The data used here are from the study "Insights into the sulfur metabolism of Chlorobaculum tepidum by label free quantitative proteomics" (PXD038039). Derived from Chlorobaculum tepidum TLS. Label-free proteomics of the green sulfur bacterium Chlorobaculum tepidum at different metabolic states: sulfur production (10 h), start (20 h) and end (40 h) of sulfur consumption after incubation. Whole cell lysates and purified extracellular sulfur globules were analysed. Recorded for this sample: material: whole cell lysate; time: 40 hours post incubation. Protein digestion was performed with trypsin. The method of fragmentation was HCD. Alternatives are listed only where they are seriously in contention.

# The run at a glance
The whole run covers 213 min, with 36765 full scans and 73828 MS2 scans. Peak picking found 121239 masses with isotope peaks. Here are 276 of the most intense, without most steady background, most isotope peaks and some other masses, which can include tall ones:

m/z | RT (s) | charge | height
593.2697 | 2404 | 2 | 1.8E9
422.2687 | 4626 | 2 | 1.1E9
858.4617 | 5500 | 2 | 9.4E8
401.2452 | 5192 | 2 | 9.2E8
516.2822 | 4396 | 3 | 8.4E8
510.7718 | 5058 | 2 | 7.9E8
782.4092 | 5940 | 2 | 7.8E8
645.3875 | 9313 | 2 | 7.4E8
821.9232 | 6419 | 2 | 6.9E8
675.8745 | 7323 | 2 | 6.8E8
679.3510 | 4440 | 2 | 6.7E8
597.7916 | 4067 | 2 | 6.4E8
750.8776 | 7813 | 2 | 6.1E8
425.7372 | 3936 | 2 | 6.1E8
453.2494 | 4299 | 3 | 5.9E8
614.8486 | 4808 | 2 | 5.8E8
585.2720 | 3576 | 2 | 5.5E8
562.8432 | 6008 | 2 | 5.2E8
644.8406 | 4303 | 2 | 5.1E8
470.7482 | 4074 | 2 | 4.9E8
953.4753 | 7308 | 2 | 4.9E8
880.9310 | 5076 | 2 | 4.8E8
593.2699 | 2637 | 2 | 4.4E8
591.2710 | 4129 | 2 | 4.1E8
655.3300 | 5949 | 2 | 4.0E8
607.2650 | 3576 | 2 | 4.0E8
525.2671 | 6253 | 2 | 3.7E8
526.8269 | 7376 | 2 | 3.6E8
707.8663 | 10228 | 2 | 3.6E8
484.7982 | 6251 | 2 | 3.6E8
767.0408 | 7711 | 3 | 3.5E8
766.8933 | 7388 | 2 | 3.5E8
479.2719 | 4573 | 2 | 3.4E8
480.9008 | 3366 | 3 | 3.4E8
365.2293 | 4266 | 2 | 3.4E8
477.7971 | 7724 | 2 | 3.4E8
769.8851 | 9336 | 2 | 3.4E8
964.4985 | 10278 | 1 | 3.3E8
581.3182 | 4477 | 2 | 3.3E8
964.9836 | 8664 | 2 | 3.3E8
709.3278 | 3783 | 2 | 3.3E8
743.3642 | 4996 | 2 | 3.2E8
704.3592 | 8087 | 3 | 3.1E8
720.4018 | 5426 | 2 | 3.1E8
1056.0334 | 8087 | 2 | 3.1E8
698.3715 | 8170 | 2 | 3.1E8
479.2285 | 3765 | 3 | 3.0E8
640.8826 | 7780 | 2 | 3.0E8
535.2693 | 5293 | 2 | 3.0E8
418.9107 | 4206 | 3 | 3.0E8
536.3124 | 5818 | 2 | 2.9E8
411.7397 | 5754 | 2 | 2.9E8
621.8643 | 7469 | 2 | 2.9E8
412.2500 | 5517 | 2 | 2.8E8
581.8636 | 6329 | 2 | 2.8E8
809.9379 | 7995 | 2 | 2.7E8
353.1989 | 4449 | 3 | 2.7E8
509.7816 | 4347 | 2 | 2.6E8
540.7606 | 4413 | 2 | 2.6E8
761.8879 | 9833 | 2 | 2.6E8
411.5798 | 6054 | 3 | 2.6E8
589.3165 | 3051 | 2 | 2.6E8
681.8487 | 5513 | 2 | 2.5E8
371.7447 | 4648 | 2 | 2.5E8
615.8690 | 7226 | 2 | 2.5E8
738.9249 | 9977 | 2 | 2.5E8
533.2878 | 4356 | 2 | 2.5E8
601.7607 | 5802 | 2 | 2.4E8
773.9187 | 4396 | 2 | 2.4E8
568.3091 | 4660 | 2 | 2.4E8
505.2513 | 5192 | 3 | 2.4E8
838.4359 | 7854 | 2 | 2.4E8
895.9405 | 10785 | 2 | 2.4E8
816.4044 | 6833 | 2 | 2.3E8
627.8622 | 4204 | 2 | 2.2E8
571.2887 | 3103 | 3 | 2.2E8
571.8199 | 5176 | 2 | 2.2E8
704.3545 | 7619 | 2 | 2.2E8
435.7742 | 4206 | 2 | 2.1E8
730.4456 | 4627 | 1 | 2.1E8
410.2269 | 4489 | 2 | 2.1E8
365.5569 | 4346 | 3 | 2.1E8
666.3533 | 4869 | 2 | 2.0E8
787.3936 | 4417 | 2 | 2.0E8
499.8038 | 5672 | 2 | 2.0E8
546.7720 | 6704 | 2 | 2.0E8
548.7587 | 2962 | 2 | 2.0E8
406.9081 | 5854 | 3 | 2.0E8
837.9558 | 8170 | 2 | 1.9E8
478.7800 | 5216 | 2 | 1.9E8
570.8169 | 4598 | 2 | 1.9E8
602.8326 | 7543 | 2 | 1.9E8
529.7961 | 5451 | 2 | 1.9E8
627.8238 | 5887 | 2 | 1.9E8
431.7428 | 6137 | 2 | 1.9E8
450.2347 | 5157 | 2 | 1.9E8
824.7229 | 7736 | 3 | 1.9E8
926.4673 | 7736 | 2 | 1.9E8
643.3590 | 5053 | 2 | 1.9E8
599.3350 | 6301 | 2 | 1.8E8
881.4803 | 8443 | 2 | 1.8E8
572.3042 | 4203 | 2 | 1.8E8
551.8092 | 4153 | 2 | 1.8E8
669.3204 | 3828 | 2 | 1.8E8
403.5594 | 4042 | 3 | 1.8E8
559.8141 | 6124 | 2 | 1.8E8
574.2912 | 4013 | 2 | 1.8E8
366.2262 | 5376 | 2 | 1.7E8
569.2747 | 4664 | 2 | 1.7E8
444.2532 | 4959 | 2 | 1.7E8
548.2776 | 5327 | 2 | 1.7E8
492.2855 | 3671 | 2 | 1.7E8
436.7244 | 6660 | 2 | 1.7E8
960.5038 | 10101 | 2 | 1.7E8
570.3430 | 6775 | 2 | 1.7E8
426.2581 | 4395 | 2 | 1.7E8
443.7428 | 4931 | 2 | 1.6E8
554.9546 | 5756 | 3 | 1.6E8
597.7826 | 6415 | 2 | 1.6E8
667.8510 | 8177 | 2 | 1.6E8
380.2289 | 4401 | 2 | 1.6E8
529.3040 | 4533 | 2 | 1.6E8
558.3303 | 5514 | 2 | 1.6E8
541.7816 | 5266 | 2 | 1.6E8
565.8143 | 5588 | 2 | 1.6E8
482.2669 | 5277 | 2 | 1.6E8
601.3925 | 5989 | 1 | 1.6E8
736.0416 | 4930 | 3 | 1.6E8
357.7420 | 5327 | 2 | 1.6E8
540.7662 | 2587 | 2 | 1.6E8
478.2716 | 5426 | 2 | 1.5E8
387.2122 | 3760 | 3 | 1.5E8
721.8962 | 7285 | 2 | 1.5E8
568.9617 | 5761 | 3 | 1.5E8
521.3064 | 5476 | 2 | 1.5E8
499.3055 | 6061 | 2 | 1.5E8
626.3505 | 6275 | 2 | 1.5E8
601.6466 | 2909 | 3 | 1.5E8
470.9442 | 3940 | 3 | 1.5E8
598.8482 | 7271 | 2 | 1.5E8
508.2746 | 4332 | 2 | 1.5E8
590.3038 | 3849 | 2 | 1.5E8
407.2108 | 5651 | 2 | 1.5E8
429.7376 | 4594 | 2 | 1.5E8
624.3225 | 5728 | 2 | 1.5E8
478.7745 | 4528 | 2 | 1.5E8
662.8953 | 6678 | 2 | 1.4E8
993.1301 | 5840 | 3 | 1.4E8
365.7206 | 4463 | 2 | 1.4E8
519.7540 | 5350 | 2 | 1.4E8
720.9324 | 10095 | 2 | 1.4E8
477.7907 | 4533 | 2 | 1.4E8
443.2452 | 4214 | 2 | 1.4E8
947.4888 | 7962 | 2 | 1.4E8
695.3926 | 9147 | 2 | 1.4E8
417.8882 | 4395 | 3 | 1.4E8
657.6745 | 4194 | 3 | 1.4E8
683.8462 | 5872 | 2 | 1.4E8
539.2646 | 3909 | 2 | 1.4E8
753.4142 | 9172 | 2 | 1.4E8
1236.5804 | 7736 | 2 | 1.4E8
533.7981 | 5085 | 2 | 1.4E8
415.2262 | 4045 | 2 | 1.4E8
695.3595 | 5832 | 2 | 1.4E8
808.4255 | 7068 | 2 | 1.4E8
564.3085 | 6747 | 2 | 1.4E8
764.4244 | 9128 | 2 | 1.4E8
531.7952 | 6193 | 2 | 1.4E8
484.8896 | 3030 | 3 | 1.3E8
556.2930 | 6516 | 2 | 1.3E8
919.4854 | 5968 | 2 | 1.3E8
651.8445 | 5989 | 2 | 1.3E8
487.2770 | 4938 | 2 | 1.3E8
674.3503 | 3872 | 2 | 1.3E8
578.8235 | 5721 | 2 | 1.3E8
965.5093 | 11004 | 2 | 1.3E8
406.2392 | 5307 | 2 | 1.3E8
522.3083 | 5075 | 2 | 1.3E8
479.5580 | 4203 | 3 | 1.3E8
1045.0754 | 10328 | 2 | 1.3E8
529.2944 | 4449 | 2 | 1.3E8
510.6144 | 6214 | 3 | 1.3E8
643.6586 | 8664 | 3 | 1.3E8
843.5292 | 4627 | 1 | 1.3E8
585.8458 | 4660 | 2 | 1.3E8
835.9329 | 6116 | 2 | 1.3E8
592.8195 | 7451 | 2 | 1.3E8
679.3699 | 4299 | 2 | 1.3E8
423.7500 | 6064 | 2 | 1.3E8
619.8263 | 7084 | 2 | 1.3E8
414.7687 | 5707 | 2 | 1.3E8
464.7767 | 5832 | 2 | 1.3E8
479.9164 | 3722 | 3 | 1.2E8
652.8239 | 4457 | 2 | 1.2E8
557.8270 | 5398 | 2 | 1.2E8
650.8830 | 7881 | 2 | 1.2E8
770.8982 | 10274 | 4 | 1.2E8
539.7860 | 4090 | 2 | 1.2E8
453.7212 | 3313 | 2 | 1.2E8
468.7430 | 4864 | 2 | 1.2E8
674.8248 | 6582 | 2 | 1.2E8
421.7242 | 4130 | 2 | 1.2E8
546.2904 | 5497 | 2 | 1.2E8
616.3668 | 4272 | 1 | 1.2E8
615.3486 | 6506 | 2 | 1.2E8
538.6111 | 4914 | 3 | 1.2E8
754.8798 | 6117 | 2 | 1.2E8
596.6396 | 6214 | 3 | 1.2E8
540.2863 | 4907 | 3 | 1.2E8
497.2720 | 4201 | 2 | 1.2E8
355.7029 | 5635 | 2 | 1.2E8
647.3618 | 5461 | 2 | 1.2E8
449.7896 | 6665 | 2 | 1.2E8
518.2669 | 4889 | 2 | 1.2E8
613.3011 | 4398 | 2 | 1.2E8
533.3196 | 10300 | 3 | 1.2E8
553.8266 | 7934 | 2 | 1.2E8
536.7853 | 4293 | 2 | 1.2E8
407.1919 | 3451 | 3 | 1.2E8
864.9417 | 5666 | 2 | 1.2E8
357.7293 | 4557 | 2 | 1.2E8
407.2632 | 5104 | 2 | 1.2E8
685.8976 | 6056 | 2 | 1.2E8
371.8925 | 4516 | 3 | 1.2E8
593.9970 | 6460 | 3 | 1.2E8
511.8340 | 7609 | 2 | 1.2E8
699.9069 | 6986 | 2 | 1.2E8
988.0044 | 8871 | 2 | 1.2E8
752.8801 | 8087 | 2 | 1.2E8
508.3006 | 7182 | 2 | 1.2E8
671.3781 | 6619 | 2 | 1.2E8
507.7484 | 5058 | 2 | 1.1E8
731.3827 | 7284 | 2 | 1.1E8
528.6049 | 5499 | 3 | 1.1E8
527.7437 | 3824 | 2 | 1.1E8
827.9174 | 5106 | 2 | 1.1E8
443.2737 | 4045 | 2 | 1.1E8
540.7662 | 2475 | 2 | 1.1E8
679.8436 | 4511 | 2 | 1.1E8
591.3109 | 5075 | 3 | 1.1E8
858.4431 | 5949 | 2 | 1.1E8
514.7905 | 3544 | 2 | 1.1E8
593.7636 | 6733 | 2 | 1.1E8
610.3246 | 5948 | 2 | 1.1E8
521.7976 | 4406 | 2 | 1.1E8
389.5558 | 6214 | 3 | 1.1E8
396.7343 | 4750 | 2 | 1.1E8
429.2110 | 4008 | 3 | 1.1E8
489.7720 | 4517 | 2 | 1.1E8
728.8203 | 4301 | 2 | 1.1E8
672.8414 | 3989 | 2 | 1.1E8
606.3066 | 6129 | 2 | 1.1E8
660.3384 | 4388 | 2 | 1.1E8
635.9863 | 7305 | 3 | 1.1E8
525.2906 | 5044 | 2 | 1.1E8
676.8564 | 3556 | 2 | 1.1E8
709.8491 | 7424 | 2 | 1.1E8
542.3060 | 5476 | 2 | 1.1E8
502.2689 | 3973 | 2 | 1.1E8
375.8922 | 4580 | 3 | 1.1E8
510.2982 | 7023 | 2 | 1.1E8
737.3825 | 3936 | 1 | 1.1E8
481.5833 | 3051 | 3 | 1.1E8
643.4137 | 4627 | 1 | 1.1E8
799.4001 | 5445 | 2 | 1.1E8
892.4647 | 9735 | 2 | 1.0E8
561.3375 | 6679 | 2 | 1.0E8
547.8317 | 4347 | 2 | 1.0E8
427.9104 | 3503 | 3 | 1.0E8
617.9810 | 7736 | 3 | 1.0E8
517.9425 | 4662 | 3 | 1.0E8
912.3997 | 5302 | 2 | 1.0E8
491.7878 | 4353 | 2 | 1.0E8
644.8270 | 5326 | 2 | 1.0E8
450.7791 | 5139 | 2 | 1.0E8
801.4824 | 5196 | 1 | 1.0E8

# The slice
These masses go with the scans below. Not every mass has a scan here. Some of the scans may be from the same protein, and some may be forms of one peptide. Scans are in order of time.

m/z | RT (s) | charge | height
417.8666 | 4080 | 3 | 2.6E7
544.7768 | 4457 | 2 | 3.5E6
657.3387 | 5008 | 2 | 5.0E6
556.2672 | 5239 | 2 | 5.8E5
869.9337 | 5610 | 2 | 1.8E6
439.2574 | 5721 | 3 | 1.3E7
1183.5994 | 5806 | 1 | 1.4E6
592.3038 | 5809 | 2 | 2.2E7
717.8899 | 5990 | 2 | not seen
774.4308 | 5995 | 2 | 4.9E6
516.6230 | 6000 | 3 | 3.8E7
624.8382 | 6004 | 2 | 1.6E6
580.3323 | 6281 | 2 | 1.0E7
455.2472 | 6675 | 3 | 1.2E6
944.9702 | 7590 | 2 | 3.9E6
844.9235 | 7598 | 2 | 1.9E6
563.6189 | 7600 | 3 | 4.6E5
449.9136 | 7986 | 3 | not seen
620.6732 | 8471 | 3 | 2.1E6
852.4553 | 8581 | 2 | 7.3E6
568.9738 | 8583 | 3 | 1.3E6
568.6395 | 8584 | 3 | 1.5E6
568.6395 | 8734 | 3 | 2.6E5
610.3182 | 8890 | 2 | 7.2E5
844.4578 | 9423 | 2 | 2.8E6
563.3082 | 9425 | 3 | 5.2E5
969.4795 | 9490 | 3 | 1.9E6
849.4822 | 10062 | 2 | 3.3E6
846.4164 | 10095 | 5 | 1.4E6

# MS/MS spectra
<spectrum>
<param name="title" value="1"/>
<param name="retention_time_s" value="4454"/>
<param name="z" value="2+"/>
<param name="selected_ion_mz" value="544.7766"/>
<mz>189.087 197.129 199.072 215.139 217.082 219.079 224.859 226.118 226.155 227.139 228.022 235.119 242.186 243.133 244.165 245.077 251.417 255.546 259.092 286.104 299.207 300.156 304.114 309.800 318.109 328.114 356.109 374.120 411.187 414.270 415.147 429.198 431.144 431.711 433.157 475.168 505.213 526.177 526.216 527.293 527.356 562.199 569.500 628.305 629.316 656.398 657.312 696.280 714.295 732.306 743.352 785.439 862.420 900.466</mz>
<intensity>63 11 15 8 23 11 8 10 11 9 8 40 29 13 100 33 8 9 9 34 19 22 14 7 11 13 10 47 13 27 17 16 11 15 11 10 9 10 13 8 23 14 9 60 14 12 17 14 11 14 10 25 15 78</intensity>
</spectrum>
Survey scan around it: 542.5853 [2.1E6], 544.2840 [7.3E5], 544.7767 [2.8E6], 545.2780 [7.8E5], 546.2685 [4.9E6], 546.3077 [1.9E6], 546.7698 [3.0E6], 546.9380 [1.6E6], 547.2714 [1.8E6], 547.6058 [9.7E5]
Matched peaks: y2 244.165 | y8 900.466 | b2 189.087 | int. DEE 374.120 | b3-H2O 286.104 | int. DE 245.077 | int. LK 242.186 | y4 414.270 | y7 785.439 | y5 527.356 | int. TD 217.082 | int. EIG 300.156 | int. GLK 299.207 | b4-H2O 415.147 | int. EEIG 429.198 | int. TD-H2O 199.072 | b7 732.306 | b3 304.114 | b5 562.199 | int. EI 243.133 | y6 656.398 | b4 433.157 | y2-H2O 226.155 | b7-H2O 714.295 | int. DEE-H2O 356.109 | int. TDEE 475.168 | y2-NH3 227.139 | int. EE 259.092 | int. EI-CO 215.139
Candidates, best first:
#1 STDEEIGLKP - 0.99
Protein: MoaA/nifB/pqqE family protein (CT1749, Q8KBN6)

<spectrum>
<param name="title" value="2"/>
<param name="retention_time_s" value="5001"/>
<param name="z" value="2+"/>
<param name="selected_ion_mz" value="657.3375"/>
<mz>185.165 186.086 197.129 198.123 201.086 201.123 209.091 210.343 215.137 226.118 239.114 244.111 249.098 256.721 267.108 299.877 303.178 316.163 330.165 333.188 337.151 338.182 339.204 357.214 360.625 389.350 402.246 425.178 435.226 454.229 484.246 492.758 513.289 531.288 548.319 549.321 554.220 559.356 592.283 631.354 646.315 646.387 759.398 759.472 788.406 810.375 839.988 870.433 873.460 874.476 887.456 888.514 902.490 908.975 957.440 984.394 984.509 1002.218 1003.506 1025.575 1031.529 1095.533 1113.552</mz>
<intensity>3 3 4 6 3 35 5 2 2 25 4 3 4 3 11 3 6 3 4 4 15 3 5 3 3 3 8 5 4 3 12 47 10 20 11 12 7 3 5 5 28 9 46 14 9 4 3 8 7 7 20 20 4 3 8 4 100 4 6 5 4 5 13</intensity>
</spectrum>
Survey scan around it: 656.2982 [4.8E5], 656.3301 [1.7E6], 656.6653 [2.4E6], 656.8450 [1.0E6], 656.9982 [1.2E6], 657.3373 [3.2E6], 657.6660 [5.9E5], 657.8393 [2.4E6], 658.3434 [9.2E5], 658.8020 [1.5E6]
Matched peaks: y8 984.509 | y8 2+ 492.758 | y6 759.398 | b2 201.123 | y5 646.315 | int. PQ 226.118 | y7 887.456 | y4 531.288 | y9 1113.552 | y8-NH3 2+ 484.246 | y3 402.246 | y7-NH3 870.433 | int. PQ-CO 198.123 | y2 303.178 | int. PQL 339.204 | y9-H2O 1095.533 | y7-H2O 2+ 435.226 | b3 330.165 | int. PQLD 454.229
Candidates, best first:
#1 SLEPQLDEVQR - 0.99
Protein: MoaA/nifB/pqqE family protein (CT1749, Q8KBN6)

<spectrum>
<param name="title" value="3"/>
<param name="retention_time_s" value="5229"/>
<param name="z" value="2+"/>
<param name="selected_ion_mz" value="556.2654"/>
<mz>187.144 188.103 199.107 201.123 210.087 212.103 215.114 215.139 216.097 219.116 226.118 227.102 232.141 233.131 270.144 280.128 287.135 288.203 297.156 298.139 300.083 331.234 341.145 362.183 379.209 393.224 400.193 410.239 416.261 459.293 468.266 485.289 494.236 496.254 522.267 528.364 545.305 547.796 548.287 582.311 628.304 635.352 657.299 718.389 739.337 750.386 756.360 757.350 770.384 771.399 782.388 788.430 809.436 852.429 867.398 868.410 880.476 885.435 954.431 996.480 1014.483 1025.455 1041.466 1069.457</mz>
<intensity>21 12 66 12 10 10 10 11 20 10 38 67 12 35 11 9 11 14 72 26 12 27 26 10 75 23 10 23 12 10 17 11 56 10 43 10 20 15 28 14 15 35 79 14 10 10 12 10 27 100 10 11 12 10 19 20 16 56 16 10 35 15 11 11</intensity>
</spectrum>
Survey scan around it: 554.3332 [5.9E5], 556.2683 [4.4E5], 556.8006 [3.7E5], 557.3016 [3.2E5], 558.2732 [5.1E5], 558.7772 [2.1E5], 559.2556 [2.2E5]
Matched peaks: none
Candidates, best first: unknown

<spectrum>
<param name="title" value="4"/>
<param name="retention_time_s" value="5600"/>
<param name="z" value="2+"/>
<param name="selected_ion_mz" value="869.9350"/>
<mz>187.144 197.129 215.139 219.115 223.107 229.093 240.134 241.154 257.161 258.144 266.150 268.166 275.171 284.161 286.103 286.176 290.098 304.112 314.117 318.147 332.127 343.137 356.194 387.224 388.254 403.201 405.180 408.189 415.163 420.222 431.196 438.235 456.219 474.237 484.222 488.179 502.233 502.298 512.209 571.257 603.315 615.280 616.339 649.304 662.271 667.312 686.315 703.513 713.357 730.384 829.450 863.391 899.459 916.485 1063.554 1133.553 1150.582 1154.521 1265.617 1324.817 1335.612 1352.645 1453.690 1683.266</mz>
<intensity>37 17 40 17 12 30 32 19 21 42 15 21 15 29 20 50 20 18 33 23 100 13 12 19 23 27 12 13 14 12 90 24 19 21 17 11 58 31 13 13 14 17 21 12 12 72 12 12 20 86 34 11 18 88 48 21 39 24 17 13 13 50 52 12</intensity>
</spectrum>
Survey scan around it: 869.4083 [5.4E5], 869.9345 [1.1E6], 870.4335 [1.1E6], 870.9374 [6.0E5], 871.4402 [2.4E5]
Matched peaks: y8 916.485 | y6 730.384 | y13 1453.690 | b3 286.176 | y12 1352.645 | y9 1063.554 | y2-NH3 258.144 | y10 1150.582 | y7 829.450 | y4 502.298 | y3 388.254 | b3-H2O 268.166 | y5 616.339 | y2-H2O 257.161 | y10-NH3 1133.553 | int. TSD-H2O 286.103 | y6-NH3 713.357 | int. SDS 290.098 | int. NNNL 456.219 | b4 387.224 | int. TSD 304.112 | y8-NH3 899.459 | y11 1265.617 | y2 275.171 | y12-NH3 1335.612 | int. NNN 343.137 | int. NLQ 356.194
Candidates, best first:
#1 TALTSDSFSVNNNLQK - 0.95
#2 TLATSDSFSVNNNLQK - 0.05
Protein: MoaA/nifB/pqqE family protein (CT1749, Q8KBN6)

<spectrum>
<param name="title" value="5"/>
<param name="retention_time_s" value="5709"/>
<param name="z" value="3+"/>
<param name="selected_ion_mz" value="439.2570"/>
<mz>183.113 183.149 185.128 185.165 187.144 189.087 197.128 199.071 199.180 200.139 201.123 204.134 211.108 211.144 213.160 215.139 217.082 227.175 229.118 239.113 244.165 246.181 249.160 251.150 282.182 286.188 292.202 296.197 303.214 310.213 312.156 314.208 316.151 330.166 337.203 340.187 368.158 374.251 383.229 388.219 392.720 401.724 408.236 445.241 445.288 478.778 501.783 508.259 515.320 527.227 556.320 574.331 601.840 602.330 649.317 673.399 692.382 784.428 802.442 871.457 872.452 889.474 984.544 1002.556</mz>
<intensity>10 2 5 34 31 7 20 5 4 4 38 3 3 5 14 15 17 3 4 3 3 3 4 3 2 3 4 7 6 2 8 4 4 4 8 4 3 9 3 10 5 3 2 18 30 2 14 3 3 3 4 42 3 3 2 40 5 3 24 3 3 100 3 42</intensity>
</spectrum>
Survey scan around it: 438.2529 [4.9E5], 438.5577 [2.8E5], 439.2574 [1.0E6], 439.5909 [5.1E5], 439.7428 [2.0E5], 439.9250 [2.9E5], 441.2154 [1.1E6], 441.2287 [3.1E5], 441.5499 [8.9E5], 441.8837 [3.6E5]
Matched peaks: y8 889.474 | y5 574.331 | y9 1002.556 | y6 673.399 | int. TV 201.123 | int. VL-CO 185.165 | a2 187.144 | y4 445.288 | y7 802.442 | b2-H2O 197.128 | y8 2+ 445.241 | int. SE 217.082 | b2 215.139 | int. VL 213.160 | y9 2+ 501.783 | int. TV-H2O 183.113 | y3 374.251 | int. LSE-H2O 312.156 | y6 2+ 337.203 | b3-H2O 296.197 | int. SE-CO 189.087 | y2 303.214 | int. SE-H2O 199.071 | y7-H2O 2+ 392.720 | y5-H2O 556.320 | b3 314.208 | int. AK 200.139 | int. LSE 330.166 | int. EV 229.118 | int. SEV 316.151 | y7-H2O 784.428 | y11 2+ 601.840 | y8-NH3 872.452 | y9-H2O 984.544 | y7 2+ 401.724 | int. EV-H2O 211.108 | y8-H2O 871.457 | y2-NH3 286.188
Candidates, best first:
#1 ITVLSEVEAAKR - 0.99
Protein: Chlorosome envelope protein X (csmX, Q8KEN5)

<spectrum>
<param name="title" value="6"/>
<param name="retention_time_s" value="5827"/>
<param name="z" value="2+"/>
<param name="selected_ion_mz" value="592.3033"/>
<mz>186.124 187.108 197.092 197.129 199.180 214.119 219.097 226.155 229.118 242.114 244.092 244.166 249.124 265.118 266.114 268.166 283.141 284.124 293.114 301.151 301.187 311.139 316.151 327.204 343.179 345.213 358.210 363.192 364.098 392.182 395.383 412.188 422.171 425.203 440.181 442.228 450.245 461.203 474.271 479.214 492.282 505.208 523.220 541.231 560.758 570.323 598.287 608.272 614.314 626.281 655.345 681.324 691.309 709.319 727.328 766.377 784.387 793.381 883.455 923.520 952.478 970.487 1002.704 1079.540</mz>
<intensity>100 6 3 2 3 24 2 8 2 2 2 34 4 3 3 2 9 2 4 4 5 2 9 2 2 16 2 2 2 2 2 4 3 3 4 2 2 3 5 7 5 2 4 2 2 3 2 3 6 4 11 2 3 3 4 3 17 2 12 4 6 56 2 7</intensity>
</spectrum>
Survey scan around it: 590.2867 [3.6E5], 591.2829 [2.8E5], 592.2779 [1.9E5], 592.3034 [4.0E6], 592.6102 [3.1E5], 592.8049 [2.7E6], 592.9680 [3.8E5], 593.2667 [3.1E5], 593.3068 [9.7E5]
Matched peaks: a2 186.124 | y8 970.487 | y2 244.166 | b2 214.119 | y6 784.387 | y3 345.213 | y7 883.455 | y5 655.345 | int. SVE 316.151 | b3-H2O 283.141 | y2-H2O 226.155 | int. SVEY 479.214 | int. VS 187.108 | y8-H2O 952.478 | y4-H2O 474.271 | y4 492.282 | b3 301.151 | int. YFT 412.188 | int. EYF 440.181 | int. EY 293.114 | int. FT 249.124 | y6-H2O 766.377 | b2-NH3 197.092 | int. EY-CO 265.118 | int. EYF-H2O 422.171 | int. VE 229.118 | int. YF 311.139 | int. EYFT 541.231 | b3-NH3 284.124 | y7 2+ 442.228 | int. VEY 392.182 | y3-H2O 327.204
Candidates, best first:
#1 NVSVEYFTPK - 0.99
Protein: Penicillin-binding protein 1 (ponA, Q8KFZ4)

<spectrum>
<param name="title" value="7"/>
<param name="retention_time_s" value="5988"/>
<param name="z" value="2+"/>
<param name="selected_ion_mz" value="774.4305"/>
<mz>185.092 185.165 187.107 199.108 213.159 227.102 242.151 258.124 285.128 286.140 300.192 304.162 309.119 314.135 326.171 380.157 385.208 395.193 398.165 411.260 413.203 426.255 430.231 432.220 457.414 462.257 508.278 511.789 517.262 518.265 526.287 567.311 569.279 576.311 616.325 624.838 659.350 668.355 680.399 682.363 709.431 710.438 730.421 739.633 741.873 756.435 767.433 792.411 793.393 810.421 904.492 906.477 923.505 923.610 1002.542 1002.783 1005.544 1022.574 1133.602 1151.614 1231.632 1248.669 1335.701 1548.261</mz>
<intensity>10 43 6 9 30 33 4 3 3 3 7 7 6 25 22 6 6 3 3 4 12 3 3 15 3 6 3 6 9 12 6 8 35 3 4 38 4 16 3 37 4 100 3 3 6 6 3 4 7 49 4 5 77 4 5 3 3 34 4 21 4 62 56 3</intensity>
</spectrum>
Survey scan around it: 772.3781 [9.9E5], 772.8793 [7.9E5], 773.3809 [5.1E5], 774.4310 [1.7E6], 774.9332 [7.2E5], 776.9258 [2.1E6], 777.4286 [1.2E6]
Matched peaks: y7 923.505 | y10 1248.669 | y11 1335.701 | y6 810.421 | a2 185.165 | y10 2+ 624.838 | y5 682.363 | y4 569.279 | y8 1022.574 | int. PE 227.102 | b2 213.159 | int. SPE 314.135 | int. PEV 326.171 | y9 1151.614 | y11 2+ 668.355 | y3 432.220 | int. VSPE 413.203 | int. SP 185.092 | int. PE-CO 199.108 | y9-H2O 2+ 567.311 | y2 304.162 | y6-NH3 793.393 | b3 300.192 | b5 526.287 | y7 2+ 462.257 | y8 2+ 511.789 | int. VS 187.107 | y7-NH3 906.477 | y9-H2O 1133.602 | y6-H2O 792.411 | int. LQ 242.151 | y10-NH3 2+ 616.325 | y11-H2O 2+ 659.350 | y10-NH3 1231.632 | int. PEVLQL 680.399 | b5-H2O 508.278 | y9 2+ 576.311 | y8-NH3 1005.544
Candidates, best first:
#1 IVSPEVLQLHQER - 0.99
Protein: Chlorosome envelope protein X (csmX, Q8KEN5)

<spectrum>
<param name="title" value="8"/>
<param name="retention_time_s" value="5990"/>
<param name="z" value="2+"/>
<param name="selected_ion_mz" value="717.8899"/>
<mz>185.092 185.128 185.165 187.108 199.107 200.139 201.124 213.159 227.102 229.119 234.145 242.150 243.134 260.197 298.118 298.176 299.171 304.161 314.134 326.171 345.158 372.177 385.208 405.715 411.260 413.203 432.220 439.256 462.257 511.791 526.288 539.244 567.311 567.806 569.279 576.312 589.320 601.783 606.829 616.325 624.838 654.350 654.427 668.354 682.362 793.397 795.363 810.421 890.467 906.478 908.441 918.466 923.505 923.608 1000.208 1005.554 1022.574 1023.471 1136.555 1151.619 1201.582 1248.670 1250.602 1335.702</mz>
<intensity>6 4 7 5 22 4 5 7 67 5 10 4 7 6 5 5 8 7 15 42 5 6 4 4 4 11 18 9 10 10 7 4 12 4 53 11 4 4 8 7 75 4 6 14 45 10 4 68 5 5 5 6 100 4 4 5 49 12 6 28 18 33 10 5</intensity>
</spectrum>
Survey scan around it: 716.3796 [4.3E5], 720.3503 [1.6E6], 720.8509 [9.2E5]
Compared with scan 7, this peptide measures about 113.08 Da lighter. Recurring here: scan 7's y8, y8 2+, y9, y9 2+, y10, y10 2+, y11 and y11 2+. Moved by the same mass: that scan's b3 to 187.108 (b2 here), b5 to 413.203 (b4 here).
Matched peaks: y7 923.505 | y10 2+ 624.838 | y6 810.421 | int. PE 227.102 | y4 569.279 | y8 1022.574 | y5 682.362 | int. PEV 326.171 | y10 1248.670 | y9 1151.619 | int. PE-CO 199.107 | y3 432.220 | int. SPE 314.134 | y11 2+ 668.354 | y9-H2O 2+ 567.311 | b4 413.203 | y9 2+ 576.312 | y8 2+ 511.791 | y6-NH3 793.397 | y7 2+ 462.257 | int. PEVL 439.256 | y2 304.161 | int. VL-CO 185.165 | y10-NH3 2+ 616.325 | int. VL 213.159 | int. SP 185.092 | int. EV 229.119 | b2 187.108 | y8-NH3 1005.554 | int. EV-CO 201.124 | y11 1335.702 | y7-NH3 906.478 | a4 385.208 | int. LQ 242.150 | y6 2+ 405.715
Candidates, best first:
#1 VSPEVLQLHQER - 0.99
Protein: Chlorosome envelope protein X (csmX, Q8KEN5)

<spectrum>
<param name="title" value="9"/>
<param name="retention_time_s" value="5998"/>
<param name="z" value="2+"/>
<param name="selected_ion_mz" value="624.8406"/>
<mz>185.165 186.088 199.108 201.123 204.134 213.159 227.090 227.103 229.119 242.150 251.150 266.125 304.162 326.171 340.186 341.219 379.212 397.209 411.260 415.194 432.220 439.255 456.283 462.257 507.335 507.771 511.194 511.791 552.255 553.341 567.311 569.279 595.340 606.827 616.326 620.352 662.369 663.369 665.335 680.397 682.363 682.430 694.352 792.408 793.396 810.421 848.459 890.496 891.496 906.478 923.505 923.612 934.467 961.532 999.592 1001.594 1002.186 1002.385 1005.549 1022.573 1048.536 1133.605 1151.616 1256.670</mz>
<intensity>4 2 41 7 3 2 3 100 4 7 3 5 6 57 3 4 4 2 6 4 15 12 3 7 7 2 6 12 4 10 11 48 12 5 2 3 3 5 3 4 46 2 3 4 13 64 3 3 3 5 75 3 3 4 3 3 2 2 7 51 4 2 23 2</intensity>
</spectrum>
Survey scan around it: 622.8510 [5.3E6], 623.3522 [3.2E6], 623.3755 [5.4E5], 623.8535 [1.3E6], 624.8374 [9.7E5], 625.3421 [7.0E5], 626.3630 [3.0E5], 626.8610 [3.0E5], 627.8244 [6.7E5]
Against scan 8, the neutral mass is about 186.10 Da lighter. Shared peaks include that scan's y4, y5, y6, y7, y7 2+, y8, y8 2+ and y9. Shifted by that mass: scan 8's b4 to 227.103 (b2 here).
Matched peaks: b2 227.103 | y7 923.505 | y6 810.421 | b3 326.171 | y8 1022.573 | y4 569.279 | y5 682.363 | a2 199.108 | y9 1151.616 | y3 432.220 | y6-NH3 793.396 | b4 439.255 | y8 2+ 511.791 | b5 567.311 | int. LQ 242.150 | y7 2+ 462.257 | y8-NH3 1005.549 | int. EV-CO 201.123 | y2 304.162 | a4 411.260 | int. HQ 266.125 | b6-NH3 663.369 | y7-NH3 906.478 | b6 680.397 | int. QLH 379.212 | int. VL-CO 185.165 | int. EV 229.119 | y3-NH3 415.194 | y4-NH3 552.255 | int. VLQ 341.219 | y6-H2O 792.408 | y5-NH3 665.335 | int. LH 251.150 | y9-H2O 1133.605 | int. VL 213.159 | prec-NH3 2+ 616.326
Candidates, best first:
#1 PEVLQLHQER - 0.99
Protein: Chlorosome envelope protein X (csmX, Q8KEN5)

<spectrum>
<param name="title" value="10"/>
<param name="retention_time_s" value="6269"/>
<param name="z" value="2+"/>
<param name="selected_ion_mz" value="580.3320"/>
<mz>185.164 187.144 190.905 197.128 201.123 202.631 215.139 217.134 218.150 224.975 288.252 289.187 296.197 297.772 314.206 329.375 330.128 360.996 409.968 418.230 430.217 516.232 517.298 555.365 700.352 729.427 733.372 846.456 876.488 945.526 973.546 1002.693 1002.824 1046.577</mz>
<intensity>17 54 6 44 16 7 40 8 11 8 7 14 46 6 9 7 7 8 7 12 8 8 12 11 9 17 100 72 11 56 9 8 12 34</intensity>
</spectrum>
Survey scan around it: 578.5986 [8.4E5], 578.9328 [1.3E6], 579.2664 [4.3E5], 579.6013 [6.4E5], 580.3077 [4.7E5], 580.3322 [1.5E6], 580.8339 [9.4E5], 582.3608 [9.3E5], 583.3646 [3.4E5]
Compared with scan 5, this peptide measures about 156.10 Da lighter. Shared peaks include that scan's b2 and b3. Moved by the same mass: scan 5's y3 to 218.150 (y2 here), y4 to 289.187 (y3 here), y5 to 418.230 (y4 here), y6 to 517.298 (y5 here), y8 to 733.372 (y7 here).
Matched peaks: y7 733.372 | y8 846.456 | y9 945.526 | a2 187.144 | b3-H2O 296.197 | b2-H2O 197.128 | b2 215.139 | y10 1046.577 | y2-NH3 201.123 | y3 289.187 | y5 517.298 | y4 418.230 | y2 218.150 | b3 314.206
Candidates, best first:
#1 ITVLSEVEAAK - 0.99
Protein: Chlorosome envelope protein X (csmX, Q8KEN5)
Apparently also in the isolation window: DAPFSSPVLAR (2+), giving y5 555.365 | y7 729.427 | y8 876.488 | y9 973.546

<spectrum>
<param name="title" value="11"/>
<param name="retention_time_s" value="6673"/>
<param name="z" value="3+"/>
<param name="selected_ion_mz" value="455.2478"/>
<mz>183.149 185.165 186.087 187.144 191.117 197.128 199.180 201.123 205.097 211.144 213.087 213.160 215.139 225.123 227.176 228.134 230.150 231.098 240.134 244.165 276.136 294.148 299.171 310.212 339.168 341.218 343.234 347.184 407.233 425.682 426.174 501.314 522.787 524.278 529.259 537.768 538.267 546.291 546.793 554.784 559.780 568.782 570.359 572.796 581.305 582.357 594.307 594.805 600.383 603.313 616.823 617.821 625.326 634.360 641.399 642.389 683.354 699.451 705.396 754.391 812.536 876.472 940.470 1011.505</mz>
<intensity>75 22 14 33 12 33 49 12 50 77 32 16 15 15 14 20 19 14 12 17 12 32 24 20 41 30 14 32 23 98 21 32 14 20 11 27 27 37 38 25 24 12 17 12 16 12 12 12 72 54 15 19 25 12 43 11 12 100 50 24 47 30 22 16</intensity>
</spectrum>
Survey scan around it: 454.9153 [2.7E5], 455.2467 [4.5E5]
Matched peaks: y7-CH4SO 876.472 | y9 2+ 554.784 | y6 754.391 | y7 940.470 | y8 1011.505 | y9-CH4SO 2+ 522.787 | y5 683.354
Candidates, best first:
#1 AALPAWANFM(+15.99)KK - 0.90
Protein: Penicillin-binding protein 1 (ponA, Q8KFZ4)
Apparently also in the isolation window: GFANILM(+15.99)K (2+), giving b2 205.097 | b3 276.136 | y2 294.148 | y3 407.233 | y5 634.360 | y6 705.396

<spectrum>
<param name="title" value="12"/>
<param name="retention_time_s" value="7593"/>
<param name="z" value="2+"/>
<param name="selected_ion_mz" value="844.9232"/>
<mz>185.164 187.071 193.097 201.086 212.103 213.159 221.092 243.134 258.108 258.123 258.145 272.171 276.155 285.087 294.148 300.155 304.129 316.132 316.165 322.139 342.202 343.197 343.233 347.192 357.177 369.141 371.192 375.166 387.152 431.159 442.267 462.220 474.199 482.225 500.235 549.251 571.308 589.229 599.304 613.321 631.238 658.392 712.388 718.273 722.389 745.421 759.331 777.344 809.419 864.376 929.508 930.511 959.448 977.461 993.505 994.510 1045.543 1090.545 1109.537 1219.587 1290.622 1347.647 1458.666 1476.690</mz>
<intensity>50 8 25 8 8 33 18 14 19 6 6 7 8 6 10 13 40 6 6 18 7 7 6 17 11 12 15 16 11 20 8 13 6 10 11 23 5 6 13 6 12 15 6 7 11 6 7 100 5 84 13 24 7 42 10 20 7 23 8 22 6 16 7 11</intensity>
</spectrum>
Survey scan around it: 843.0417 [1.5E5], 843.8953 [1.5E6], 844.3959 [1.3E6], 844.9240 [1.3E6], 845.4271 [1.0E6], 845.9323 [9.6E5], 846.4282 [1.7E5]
Matched peaks: y7 777.344 | y8 864.376 | a2 185.164 | y9 977.461 | b2 213.159 | y10 1090.545 | y5 549.251 | y11 1219.587 | int. PMSD 431.159 | int. EGA 258.108 | y3 347.192 | y13 1347.647 | int. LEGA 371.192 | int. LE 243.134 | int. LEG 300.155 | y4 462.220 | b6 599.304 | int. PMSDAE 631.238 | int. EGAE 387.152 | y14 1476.690 | int. AE 201.086 | int. EG 187.071 | y2 276.155 | y7-H2O 759.331 | y9-H2O 959.448 | y14-H2O 1458.666 | b3 342.202 | int. SPM 316.132 | b7 712.388 | y12 1290.622 | y2-H2O 258.145 | a6 571.308
Candidates, best first:
#1 VLEGAELLSPMSDAEK - 0.99
Protein: Chlorosome envelope protein X (csmX, Q8KEN5)
Apparently also in the isolation window: GYTAWDPSSPAFLM(+15.99)K (2+), giving b2 221.092 | y2 294.148 | b3 322.139 | y6 722.389 | y7 809.419 | y9 993.505

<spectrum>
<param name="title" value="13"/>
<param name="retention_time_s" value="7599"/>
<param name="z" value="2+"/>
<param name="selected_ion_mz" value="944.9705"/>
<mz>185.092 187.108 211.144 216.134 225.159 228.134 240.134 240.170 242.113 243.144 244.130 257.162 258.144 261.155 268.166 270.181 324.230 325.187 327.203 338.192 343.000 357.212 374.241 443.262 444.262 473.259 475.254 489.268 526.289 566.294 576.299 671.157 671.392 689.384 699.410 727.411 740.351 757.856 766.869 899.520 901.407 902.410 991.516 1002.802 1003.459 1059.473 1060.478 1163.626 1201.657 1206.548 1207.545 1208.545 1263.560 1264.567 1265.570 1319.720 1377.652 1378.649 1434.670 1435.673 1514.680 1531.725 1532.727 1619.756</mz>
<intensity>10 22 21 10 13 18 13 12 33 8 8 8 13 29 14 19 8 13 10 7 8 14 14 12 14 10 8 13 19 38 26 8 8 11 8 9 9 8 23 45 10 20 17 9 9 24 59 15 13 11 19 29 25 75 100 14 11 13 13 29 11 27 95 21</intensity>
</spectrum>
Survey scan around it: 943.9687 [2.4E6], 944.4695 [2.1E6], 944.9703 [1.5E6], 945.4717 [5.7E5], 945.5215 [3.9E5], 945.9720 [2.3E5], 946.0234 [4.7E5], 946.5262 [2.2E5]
Matched peaks: none
Candidates, best first: no reliable match
Part of the spectrum fits: VAVSPGIGFGTYGDEYVR (2+), giving b3 270.181 | b4 357.212 | y4 566.294 | y7 901.407 | y9 1059.473 | y10 1206.548 | y11 1263.560

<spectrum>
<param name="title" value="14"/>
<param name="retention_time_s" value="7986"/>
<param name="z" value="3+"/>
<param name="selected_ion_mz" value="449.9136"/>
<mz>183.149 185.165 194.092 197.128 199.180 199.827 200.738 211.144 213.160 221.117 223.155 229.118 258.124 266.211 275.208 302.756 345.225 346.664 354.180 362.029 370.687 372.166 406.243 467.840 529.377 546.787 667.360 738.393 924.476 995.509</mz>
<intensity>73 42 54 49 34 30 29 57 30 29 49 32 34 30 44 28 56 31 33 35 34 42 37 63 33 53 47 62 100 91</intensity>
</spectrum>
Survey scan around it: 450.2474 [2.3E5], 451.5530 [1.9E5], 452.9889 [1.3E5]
Compared with scan 11, the neutral mass is about 16.00 Da lighter. Shifted by that mass, divided by the ion's charge: scan 11's y5 to 667.360, y6 to 738.393, y7 to 924.476, y8 to 995.509, y9 2+ to 546.787.
Matched peaks: y7 924.476 | y8 995.509 | y6 738.393 | y9 2+ 546.787 | y5 667.360 | y2 275.208 | int. WAN 372.166
Candidates, best first:
#1 AALPAWANFMKK - 0.99
Protein: Penicillin-binding protein 1 (ponA, Q8KFZ4)

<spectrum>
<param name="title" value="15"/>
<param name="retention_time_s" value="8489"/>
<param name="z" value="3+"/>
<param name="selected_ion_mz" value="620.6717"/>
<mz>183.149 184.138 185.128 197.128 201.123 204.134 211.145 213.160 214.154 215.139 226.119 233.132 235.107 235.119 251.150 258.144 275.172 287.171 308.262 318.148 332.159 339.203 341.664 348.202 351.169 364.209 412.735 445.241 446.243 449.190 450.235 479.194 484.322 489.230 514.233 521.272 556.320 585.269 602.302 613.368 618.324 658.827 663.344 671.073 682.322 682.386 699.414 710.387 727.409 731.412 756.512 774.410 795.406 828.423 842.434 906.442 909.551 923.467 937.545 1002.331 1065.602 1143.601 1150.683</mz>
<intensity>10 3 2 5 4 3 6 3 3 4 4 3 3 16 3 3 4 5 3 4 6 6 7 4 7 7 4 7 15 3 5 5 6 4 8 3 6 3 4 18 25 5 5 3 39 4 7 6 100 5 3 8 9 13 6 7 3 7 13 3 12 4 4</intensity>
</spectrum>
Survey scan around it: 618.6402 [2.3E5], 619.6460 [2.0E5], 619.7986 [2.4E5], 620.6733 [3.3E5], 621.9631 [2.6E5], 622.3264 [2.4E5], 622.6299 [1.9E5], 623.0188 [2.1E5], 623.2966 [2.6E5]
Matched peaks: b6 727.409 | y6 682.322 | y6-CH4SO 618.324 | b5 613.368 | b8 937.545 | b9 1065.602 | int. PL-CO 183.149 | y7 795.406 | y4 514.233 | y8-NH3 906.442 | y8 923.467 | y6 2+ 341.664 | int. LPAY 445.241 | b6 2+ 364.209 | a6 699.414 | y3 351.169 | int. PLQ 339.203 | int. PAY 332.159 | b6-NH3 710.387 | b4 484.322 | int. PL 211.145 | y7-CH4SO 731.412 | y4-CH4SO 450.235 | y3-CH4SO 287.171 | int. PAYM(+15.99) 479.194 | int. LT-H2O 197.128 | b7 2+ 412.735 | int. LT 215.139 | y5 585.269 | a8 909.551 | y5-CH4SO 521.272 | int. AY 235.107 | y2 204.134
Candidates, best first:
#1 RLTLENPLQLPAYM(+15.99)GK - 0.99
Protein: Chlorosome envelope protein X (csmX, Q8KEN5)

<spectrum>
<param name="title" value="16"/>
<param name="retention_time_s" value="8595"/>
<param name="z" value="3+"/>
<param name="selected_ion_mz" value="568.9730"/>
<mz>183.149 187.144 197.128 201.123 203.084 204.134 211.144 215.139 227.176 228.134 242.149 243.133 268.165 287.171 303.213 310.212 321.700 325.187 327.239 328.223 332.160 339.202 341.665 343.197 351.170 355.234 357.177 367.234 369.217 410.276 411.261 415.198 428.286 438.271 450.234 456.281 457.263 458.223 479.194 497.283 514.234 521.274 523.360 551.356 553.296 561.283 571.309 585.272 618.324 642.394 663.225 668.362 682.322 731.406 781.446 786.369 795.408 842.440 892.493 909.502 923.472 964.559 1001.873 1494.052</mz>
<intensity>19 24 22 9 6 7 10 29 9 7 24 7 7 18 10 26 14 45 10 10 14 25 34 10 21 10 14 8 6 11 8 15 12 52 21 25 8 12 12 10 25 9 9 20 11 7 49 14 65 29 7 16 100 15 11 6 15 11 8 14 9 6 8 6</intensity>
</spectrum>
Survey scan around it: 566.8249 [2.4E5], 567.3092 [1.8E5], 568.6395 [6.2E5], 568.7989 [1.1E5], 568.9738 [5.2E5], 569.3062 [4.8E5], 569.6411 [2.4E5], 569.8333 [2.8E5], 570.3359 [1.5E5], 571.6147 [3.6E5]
Matched peaks: y6 682.322 | y6-CH4SO 618.324 | b5 571.309 | int. NPL 325.187 | y6 2+ 341.665 | b2 215.139 | b3-H2O 310.212 | y4 514.234 | int. PLQ 339.202 | a2 187.144 | int. LQ 242.149 | b2-H2O 197.128 | y3 351.170 | y4-CH4SO 450.234 | int. PL-CO 183.149 | y3-CH4SO 287.171 | b6 668.362 | y7-CH4SO 731.406 | y7 795.408 | int. LEN 357.177 | int. PAY 332.160 | y5 585.272 | b8 909.502 | int. TLEN 458.223 | int. PAYM(+15.99) 479.194 | b5-H2O 553.296 | b7 781.446 | int. LQL 355.234 | b3 328.223 | int. PL 211.144 | y5-CH4SO 521.274 | y8 923.472 | b4 457.263 | int. LE 243.133 | y2 204.134
Candidates, best first:
#1 LTLENPLQLPAYM(+15.99)GK via the M+1 peak - 0.99
Protein: Chlorosome envelope protein X (csmX, Q8KEN5)

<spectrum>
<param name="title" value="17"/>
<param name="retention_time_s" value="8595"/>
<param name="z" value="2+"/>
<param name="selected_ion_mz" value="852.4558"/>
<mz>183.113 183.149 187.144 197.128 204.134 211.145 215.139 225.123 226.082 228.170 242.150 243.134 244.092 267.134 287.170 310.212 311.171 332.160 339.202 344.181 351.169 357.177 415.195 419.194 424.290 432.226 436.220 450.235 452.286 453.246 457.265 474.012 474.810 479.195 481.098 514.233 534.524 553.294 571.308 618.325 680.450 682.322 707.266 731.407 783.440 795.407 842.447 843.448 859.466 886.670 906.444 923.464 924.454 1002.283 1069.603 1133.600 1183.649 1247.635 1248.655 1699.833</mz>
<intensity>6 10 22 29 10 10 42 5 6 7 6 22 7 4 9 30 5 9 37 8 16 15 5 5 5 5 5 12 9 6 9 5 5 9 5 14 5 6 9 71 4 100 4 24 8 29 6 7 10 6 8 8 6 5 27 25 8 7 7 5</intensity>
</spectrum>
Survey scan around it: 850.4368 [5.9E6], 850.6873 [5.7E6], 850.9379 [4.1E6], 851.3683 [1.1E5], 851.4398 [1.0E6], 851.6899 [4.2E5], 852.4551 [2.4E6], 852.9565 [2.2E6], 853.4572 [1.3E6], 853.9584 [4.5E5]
Against scan 15, the neutral mass is about 156.10 Da lighter. The peaks in common include scan 15's y2, y3, y4, y6, y7 and y8. Moved by the same mass: scan 15's b5 to 457.265 (b4 here), b6 to 571.308 (b5 here).
Matched peaks: y6 682.322 | y6-CH4SO 618.325 | b2 215.139 | int. PLQ 339.202 | b3-H2O 310.212 | b2-H2O 197.128 | y7 795.407 | y10-CH4SO 1069.603 | y10 1133.600 | y7-CH4SO 731.407 | int. LE 243.134 | a2 187.144 | y3 351.169 | int. LEN 357.177 | y4 514.233 | y4-CH4SO 450.235 | y2 204.134 | int. PL-CO 183.149 | y8-CH4SO 859.466 | int. PL 211.145 | b5 571.308 | int. PLQL 452.286 | b4 457.265 | y3-CH4SO 287.170 | int. PAYM(+15.99) 479.195 | int. PAY 332.160 | int. TLE 344.181 | y8-NH3 906.444 | y11-CH4SO 1183.649 | y8 923.464 | prec-H2O 2+ 843.448 | int. EN 244.092 | y11 1247.635 | int. LQ 242.150 | int. NPLQ 453.246 | int. EN-H2O 226.082 | b5-H2O 553.294 | int. LE-H2O 225.123
Candidates, best first:
#1 LTLENPLQLPAYM(+15.99)GK - 0.99
Protein: Chlorosome envelope protein X (csmX, Q8KEN5)

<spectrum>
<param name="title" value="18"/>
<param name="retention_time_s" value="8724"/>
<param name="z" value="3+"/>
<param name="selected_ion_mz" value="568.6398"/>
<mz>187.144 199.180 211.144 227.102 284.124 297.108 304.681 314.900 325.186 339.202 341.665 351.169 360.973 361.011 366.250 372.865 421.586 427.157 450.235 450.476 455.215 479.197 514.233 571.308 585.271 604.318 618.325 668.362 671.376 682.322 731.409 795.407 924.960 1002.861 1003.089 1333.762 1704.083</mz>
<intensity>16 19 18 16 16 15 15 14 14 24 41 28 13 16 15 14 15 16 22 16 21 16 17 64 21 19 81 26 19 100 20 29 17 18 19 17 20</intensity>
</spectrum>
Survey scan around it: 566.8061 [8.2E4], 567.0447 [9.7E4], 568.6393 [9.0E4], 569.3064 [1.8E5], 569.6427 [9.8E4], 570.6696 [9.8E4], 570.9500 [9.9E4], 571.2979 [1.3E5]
The same neutral mass as scan 17, at another charge, but 2 min later. Shared peaks include scan 17's b5, y3, y4, y6 and y7.
Matched peaks: y6 682.322 | y6-CH4SO 618.325 | b5 571.308 | y6 2+ 341.665 | y7 795.407 | y3 351.169 | b6 668.362 | int. PLQ 339.202 | y4-CH4SO 450.235 | y5 585.271 | y7-CH4SO 731.409 | y4 514.233 | a2 187.144 | int. PAYM(+15.99) 479.197 | int. NPL 325.186
Candidates, best first:
#1 LTLENPLQLPAYM(+15.99)GK - 0.99
Protein: Chlorosome envelope protein X (csmX, Q8KEN5)

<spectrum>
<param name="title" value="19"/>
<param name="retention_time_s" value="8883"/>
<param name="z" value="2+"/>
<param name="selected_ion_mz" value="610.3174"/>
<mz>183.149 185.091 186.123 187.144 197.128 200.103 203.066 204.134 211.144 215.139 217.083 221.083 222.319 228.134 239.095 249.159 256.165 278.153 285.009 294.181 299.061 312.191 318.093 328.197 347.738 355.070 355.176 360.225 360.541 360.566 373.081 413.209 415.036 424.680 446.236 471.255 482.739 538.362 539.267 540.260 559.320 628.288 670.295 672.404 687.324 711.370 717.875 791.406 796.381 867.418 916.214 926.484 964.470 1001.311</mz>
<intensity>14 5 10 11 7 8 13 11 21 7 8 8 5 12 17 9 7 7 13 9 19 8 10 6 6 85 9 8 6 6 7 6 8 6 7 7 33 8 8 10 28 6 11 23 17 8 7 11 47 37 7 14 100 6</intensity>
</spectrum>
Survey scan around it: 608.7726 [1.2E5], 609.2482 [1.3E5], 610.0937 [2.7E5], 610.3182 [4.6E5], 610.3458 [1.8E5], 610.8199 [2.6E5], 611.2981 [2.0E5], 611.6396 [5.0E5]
Relative to scan 14, this peptide measures about 128.10 Da lighter. Moved by the same mass, divided by the ion's charge: that scan's y5 to 539.267 (y4 here), y7 to 796.381 (y6 here), y8 to 867.418 (y7 here), y9 2+ to 482.739 (y8 2+ here).
Matched peaks: y8 964.470 | y6 796.381 | y7 867.418 | y8 2+ 482.739 | int. PAWANF 687.324 | int. PAWAN 540.260 | int. PAW 355.176 | y4 539.267 | y2 278.153 | b3 256.165
Candidates, best first:
#1 AALPAWANFMK - 0.99
Protein: Penicillin-binding protein 1 (ponA, Q8KFZ4)

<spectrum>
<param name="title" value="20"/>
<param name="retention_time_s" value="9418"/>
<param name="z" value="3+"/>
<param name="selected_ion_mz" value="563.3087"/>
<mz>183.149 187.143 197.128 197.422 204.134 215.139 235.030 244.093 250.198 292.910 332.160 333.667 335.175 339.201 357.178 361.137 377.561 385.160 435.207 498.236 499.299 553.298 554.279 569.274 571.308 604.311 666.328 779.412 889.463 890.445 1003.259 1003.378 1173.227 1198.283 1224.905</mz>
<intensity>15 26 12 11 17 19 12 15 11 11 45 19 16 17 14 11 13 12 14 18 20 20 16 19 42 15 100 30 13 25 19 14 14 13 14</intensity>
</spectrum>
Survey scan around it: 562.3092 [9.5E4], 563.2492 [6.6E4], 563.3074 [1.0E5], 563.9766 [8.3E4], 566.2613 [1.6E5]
Compared with scan 17, this peptide measures about 15.99 Da lighter. Shared peaks include that scan's b2, b5 and y2. Shifted by that mass: that scan's y3 to 335.175, y4 to 498.236, y6 to 666.328, y7 to 779.412.
Matched peaks: y6 666.328 | int. PAY 332.160 | b5 571.308 | y7 779.412 | a2 187.143 | y8-NH3 890.445 | b5-H2O 553.298 | b2 215.139 | y6 2+ 333.667 | y5 569.274 | y4 498.236 | y2 204.134 | int. PLQ 339.201 | b5-NH3 554.279 | y3 335.175 | int. EN 244.093 | int. LEN 357.178 | b2-H2O 197.128
Candidates, best first:
#1 LTLENPLQLPAYMGK - 0.99
Protein: Chlorosome envelope protein X (csmX, Q8KEN5)

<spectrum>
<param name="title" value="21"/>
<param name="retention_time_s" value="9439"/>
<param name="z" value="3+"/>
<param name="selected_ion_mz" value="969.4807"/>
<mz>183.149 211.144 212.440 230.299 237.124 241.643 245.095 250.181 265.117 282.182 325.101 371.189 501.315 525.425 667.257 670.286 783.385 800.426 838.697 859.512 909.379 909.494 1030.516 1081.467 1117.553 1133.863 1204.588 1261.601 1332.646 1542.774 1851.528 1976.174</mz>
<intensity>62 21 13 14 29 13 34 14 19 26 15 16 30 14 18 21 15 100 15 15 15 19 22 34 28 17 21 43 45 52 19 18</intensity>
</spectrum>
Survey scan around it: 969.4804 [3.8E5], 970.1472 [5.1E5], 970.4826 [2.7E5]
Matched peaks: y7 800.426 | int. PI-CO 183.149 | y15 1542.774 | y13 1332.646 | y12 1261.601 | b9 1081.467 | int. PM(+15.99) 245.095 | y4 501.315 | a2 237.124 | y10 1117.553 | int. PIA 282.182 | y9 1030.516 | int. PI 211.144 | int. PM(+15.99)PDNV 670.286 | y11 1204.588 | b2 265.117
Candidates, best first:
#1 TYFPM(+15.99)PDNVIAVPIAGSSTEPSDVLNR - 0.90
Protein: Penicillin-binding protein 1 (ponA, Q8KFZ4)

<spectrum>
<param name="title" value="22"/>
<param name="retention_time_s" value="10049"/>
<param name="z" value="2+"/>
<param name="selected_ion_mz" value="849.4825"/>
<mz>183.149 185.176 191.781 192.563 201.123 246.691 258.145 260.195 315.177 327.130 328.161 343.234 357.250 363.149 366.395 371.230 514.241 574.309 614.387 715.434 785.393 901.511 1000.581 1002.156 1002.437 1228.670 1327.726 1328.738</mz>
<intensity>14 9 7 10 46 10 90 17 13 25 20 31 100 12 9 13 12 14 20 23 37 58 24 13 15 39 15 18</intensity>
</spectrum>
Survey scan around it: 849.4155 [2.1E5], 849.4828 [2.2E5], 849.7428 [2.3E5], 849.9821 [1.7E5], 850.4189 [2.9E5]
Matched peaks: y3 357.250 | b3 258.145 | y8 901.511 | b2 201.123 | y11 1228.670 | a4 343.234 | y9 1000.581 | y7 715.434 | y6 614.387 | int. VNN 328.161 | y12 iso1 1328.738 | y2 260.195 | y12 1327.726 | b4 371.230 | int. NNVW 514.241
Candidates, best first:
#1 SLGLVNNVWTSGLPLK - 0.99
Protein: MoaA/nifB/pqqE family protein (CT1749, Q8KBN6)

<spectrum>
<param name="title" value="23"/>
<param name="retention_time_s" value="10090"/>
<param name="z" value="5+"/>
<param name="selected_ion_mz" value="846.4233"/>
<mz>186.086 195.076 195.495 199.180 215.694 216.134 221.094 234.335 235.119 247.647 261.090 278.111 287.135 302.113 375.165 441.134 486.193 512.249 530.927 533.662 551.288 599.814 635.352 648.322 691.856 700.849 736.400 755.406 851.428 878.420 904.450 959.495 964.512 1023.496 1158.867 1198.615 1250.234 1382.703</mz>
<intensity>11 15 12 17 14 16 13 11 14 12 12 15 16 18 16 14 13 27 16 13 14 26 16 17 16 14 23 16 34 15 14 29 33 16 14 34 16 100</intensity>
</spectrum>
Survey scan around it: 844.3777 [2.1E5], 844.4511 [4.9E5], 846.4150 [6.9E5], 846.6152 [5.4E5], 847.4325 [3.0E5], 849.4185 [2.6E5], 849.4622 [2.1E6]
Matched peaks: none
Candidates, best first: not identified

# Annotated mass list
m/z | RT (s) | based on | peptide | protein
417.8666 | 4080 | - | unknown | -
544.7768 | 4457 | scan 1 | STDEEIGLKP | MoaA/nifB/pqqE family protein (Q8KBN6)
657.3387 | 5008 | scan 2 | SLEPQLDEVQR | MoaA/nifB/pqqE family protein (Q8KBN6)
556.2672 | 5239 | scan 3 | unknown | -
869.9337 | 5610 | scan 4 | TALTSDSFSVNNNLQK | MoaA/nifB/pqqE family protein (Q8KBN6)
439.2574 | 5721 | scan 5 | ITVLSEVEAAKR | csmX
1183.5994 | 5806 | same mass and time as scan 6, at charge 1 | NVSVEYFTPK | ponA
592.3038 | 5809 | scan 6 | NVSVEYFTPK | ponA
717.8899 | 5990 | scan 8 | VSPEVLQLHQER | csmX
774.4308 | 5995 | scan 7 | IVSPEVLQLHQER | csmX
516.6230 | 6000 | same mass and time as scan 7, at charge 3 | IVSPEVLQLHQER | csmX
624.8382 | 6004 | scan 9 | PEVLQLHQER | csmX
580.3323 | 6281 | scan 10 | ITVLSEVEAAK | csmX
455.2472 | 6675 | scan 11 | AALPAWANFM(+15.99)KK | ponA
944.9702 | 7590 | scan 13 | unknown | -
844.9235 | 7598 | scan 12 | VLEGAELLSPMSDAEK | csmX
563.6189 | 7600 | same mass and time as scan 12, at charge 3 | VLEGAELLSPMSDAEK | csmX
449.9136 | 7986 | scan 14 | AALPAWANFMKK | ponA
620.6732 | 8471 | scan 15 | RLTLENPLQLPAYM(+15.99)GK | csmX
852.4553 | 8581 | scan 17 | LTLENPLQLPAYM(+15.99)GK | csmX
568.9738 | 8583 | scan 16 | LTLENPLQLPAYM(+15.99)GK via the M+1 peak | csmX
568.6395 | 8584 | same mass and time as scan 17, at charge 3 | LTLENPLQLPAYM(+15.99)GK | csmX
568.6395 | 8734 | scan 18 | LTLENPLQLPAYM(+15.99)GK | csmX
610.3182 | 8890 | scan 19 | AALPAWANFMK | ponA
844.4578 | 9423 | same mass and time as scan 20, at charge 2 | LTLENPLQLPAYMGK | csmX
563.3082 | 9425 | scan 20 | LTLENPLQLPAYMGK | csmX
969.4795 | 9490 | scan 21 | TYFPM(+15.99)PDNVIAVPIAGSSTEPSDVLNR | ponA
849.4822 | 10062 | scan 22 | SLGLVNNVWTSGLPLK | MoaA/nifB/pqqE family protein (Q8KBN6)
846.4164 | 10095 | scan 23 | unknown | -

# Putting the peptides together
- Scans 1, 2, 4 and 22: 4 peptides of MoaA/nifB/pqqE family protein (CT1749, Q8KBN6). These scans cover residues 107-122, 229-239 and 357-382 of its 382 residues.
- Scans 5, 7, 8, 9, 10, 12, 15, 16, 17, 18 and 20: 8 peptides of Chlorosome envelope protein X (csmX, Q8KEN5). These scans cover residues 46-61, 87-113 and 204-216 of its 221 residues.
- Scans 6, 11, 14, 19 and 21: 4 peptides of Penicillin-binding protein 1 (ponA, Q8KFZ4). These scans cover residues 647-658 and 670-706 of its 763 residues.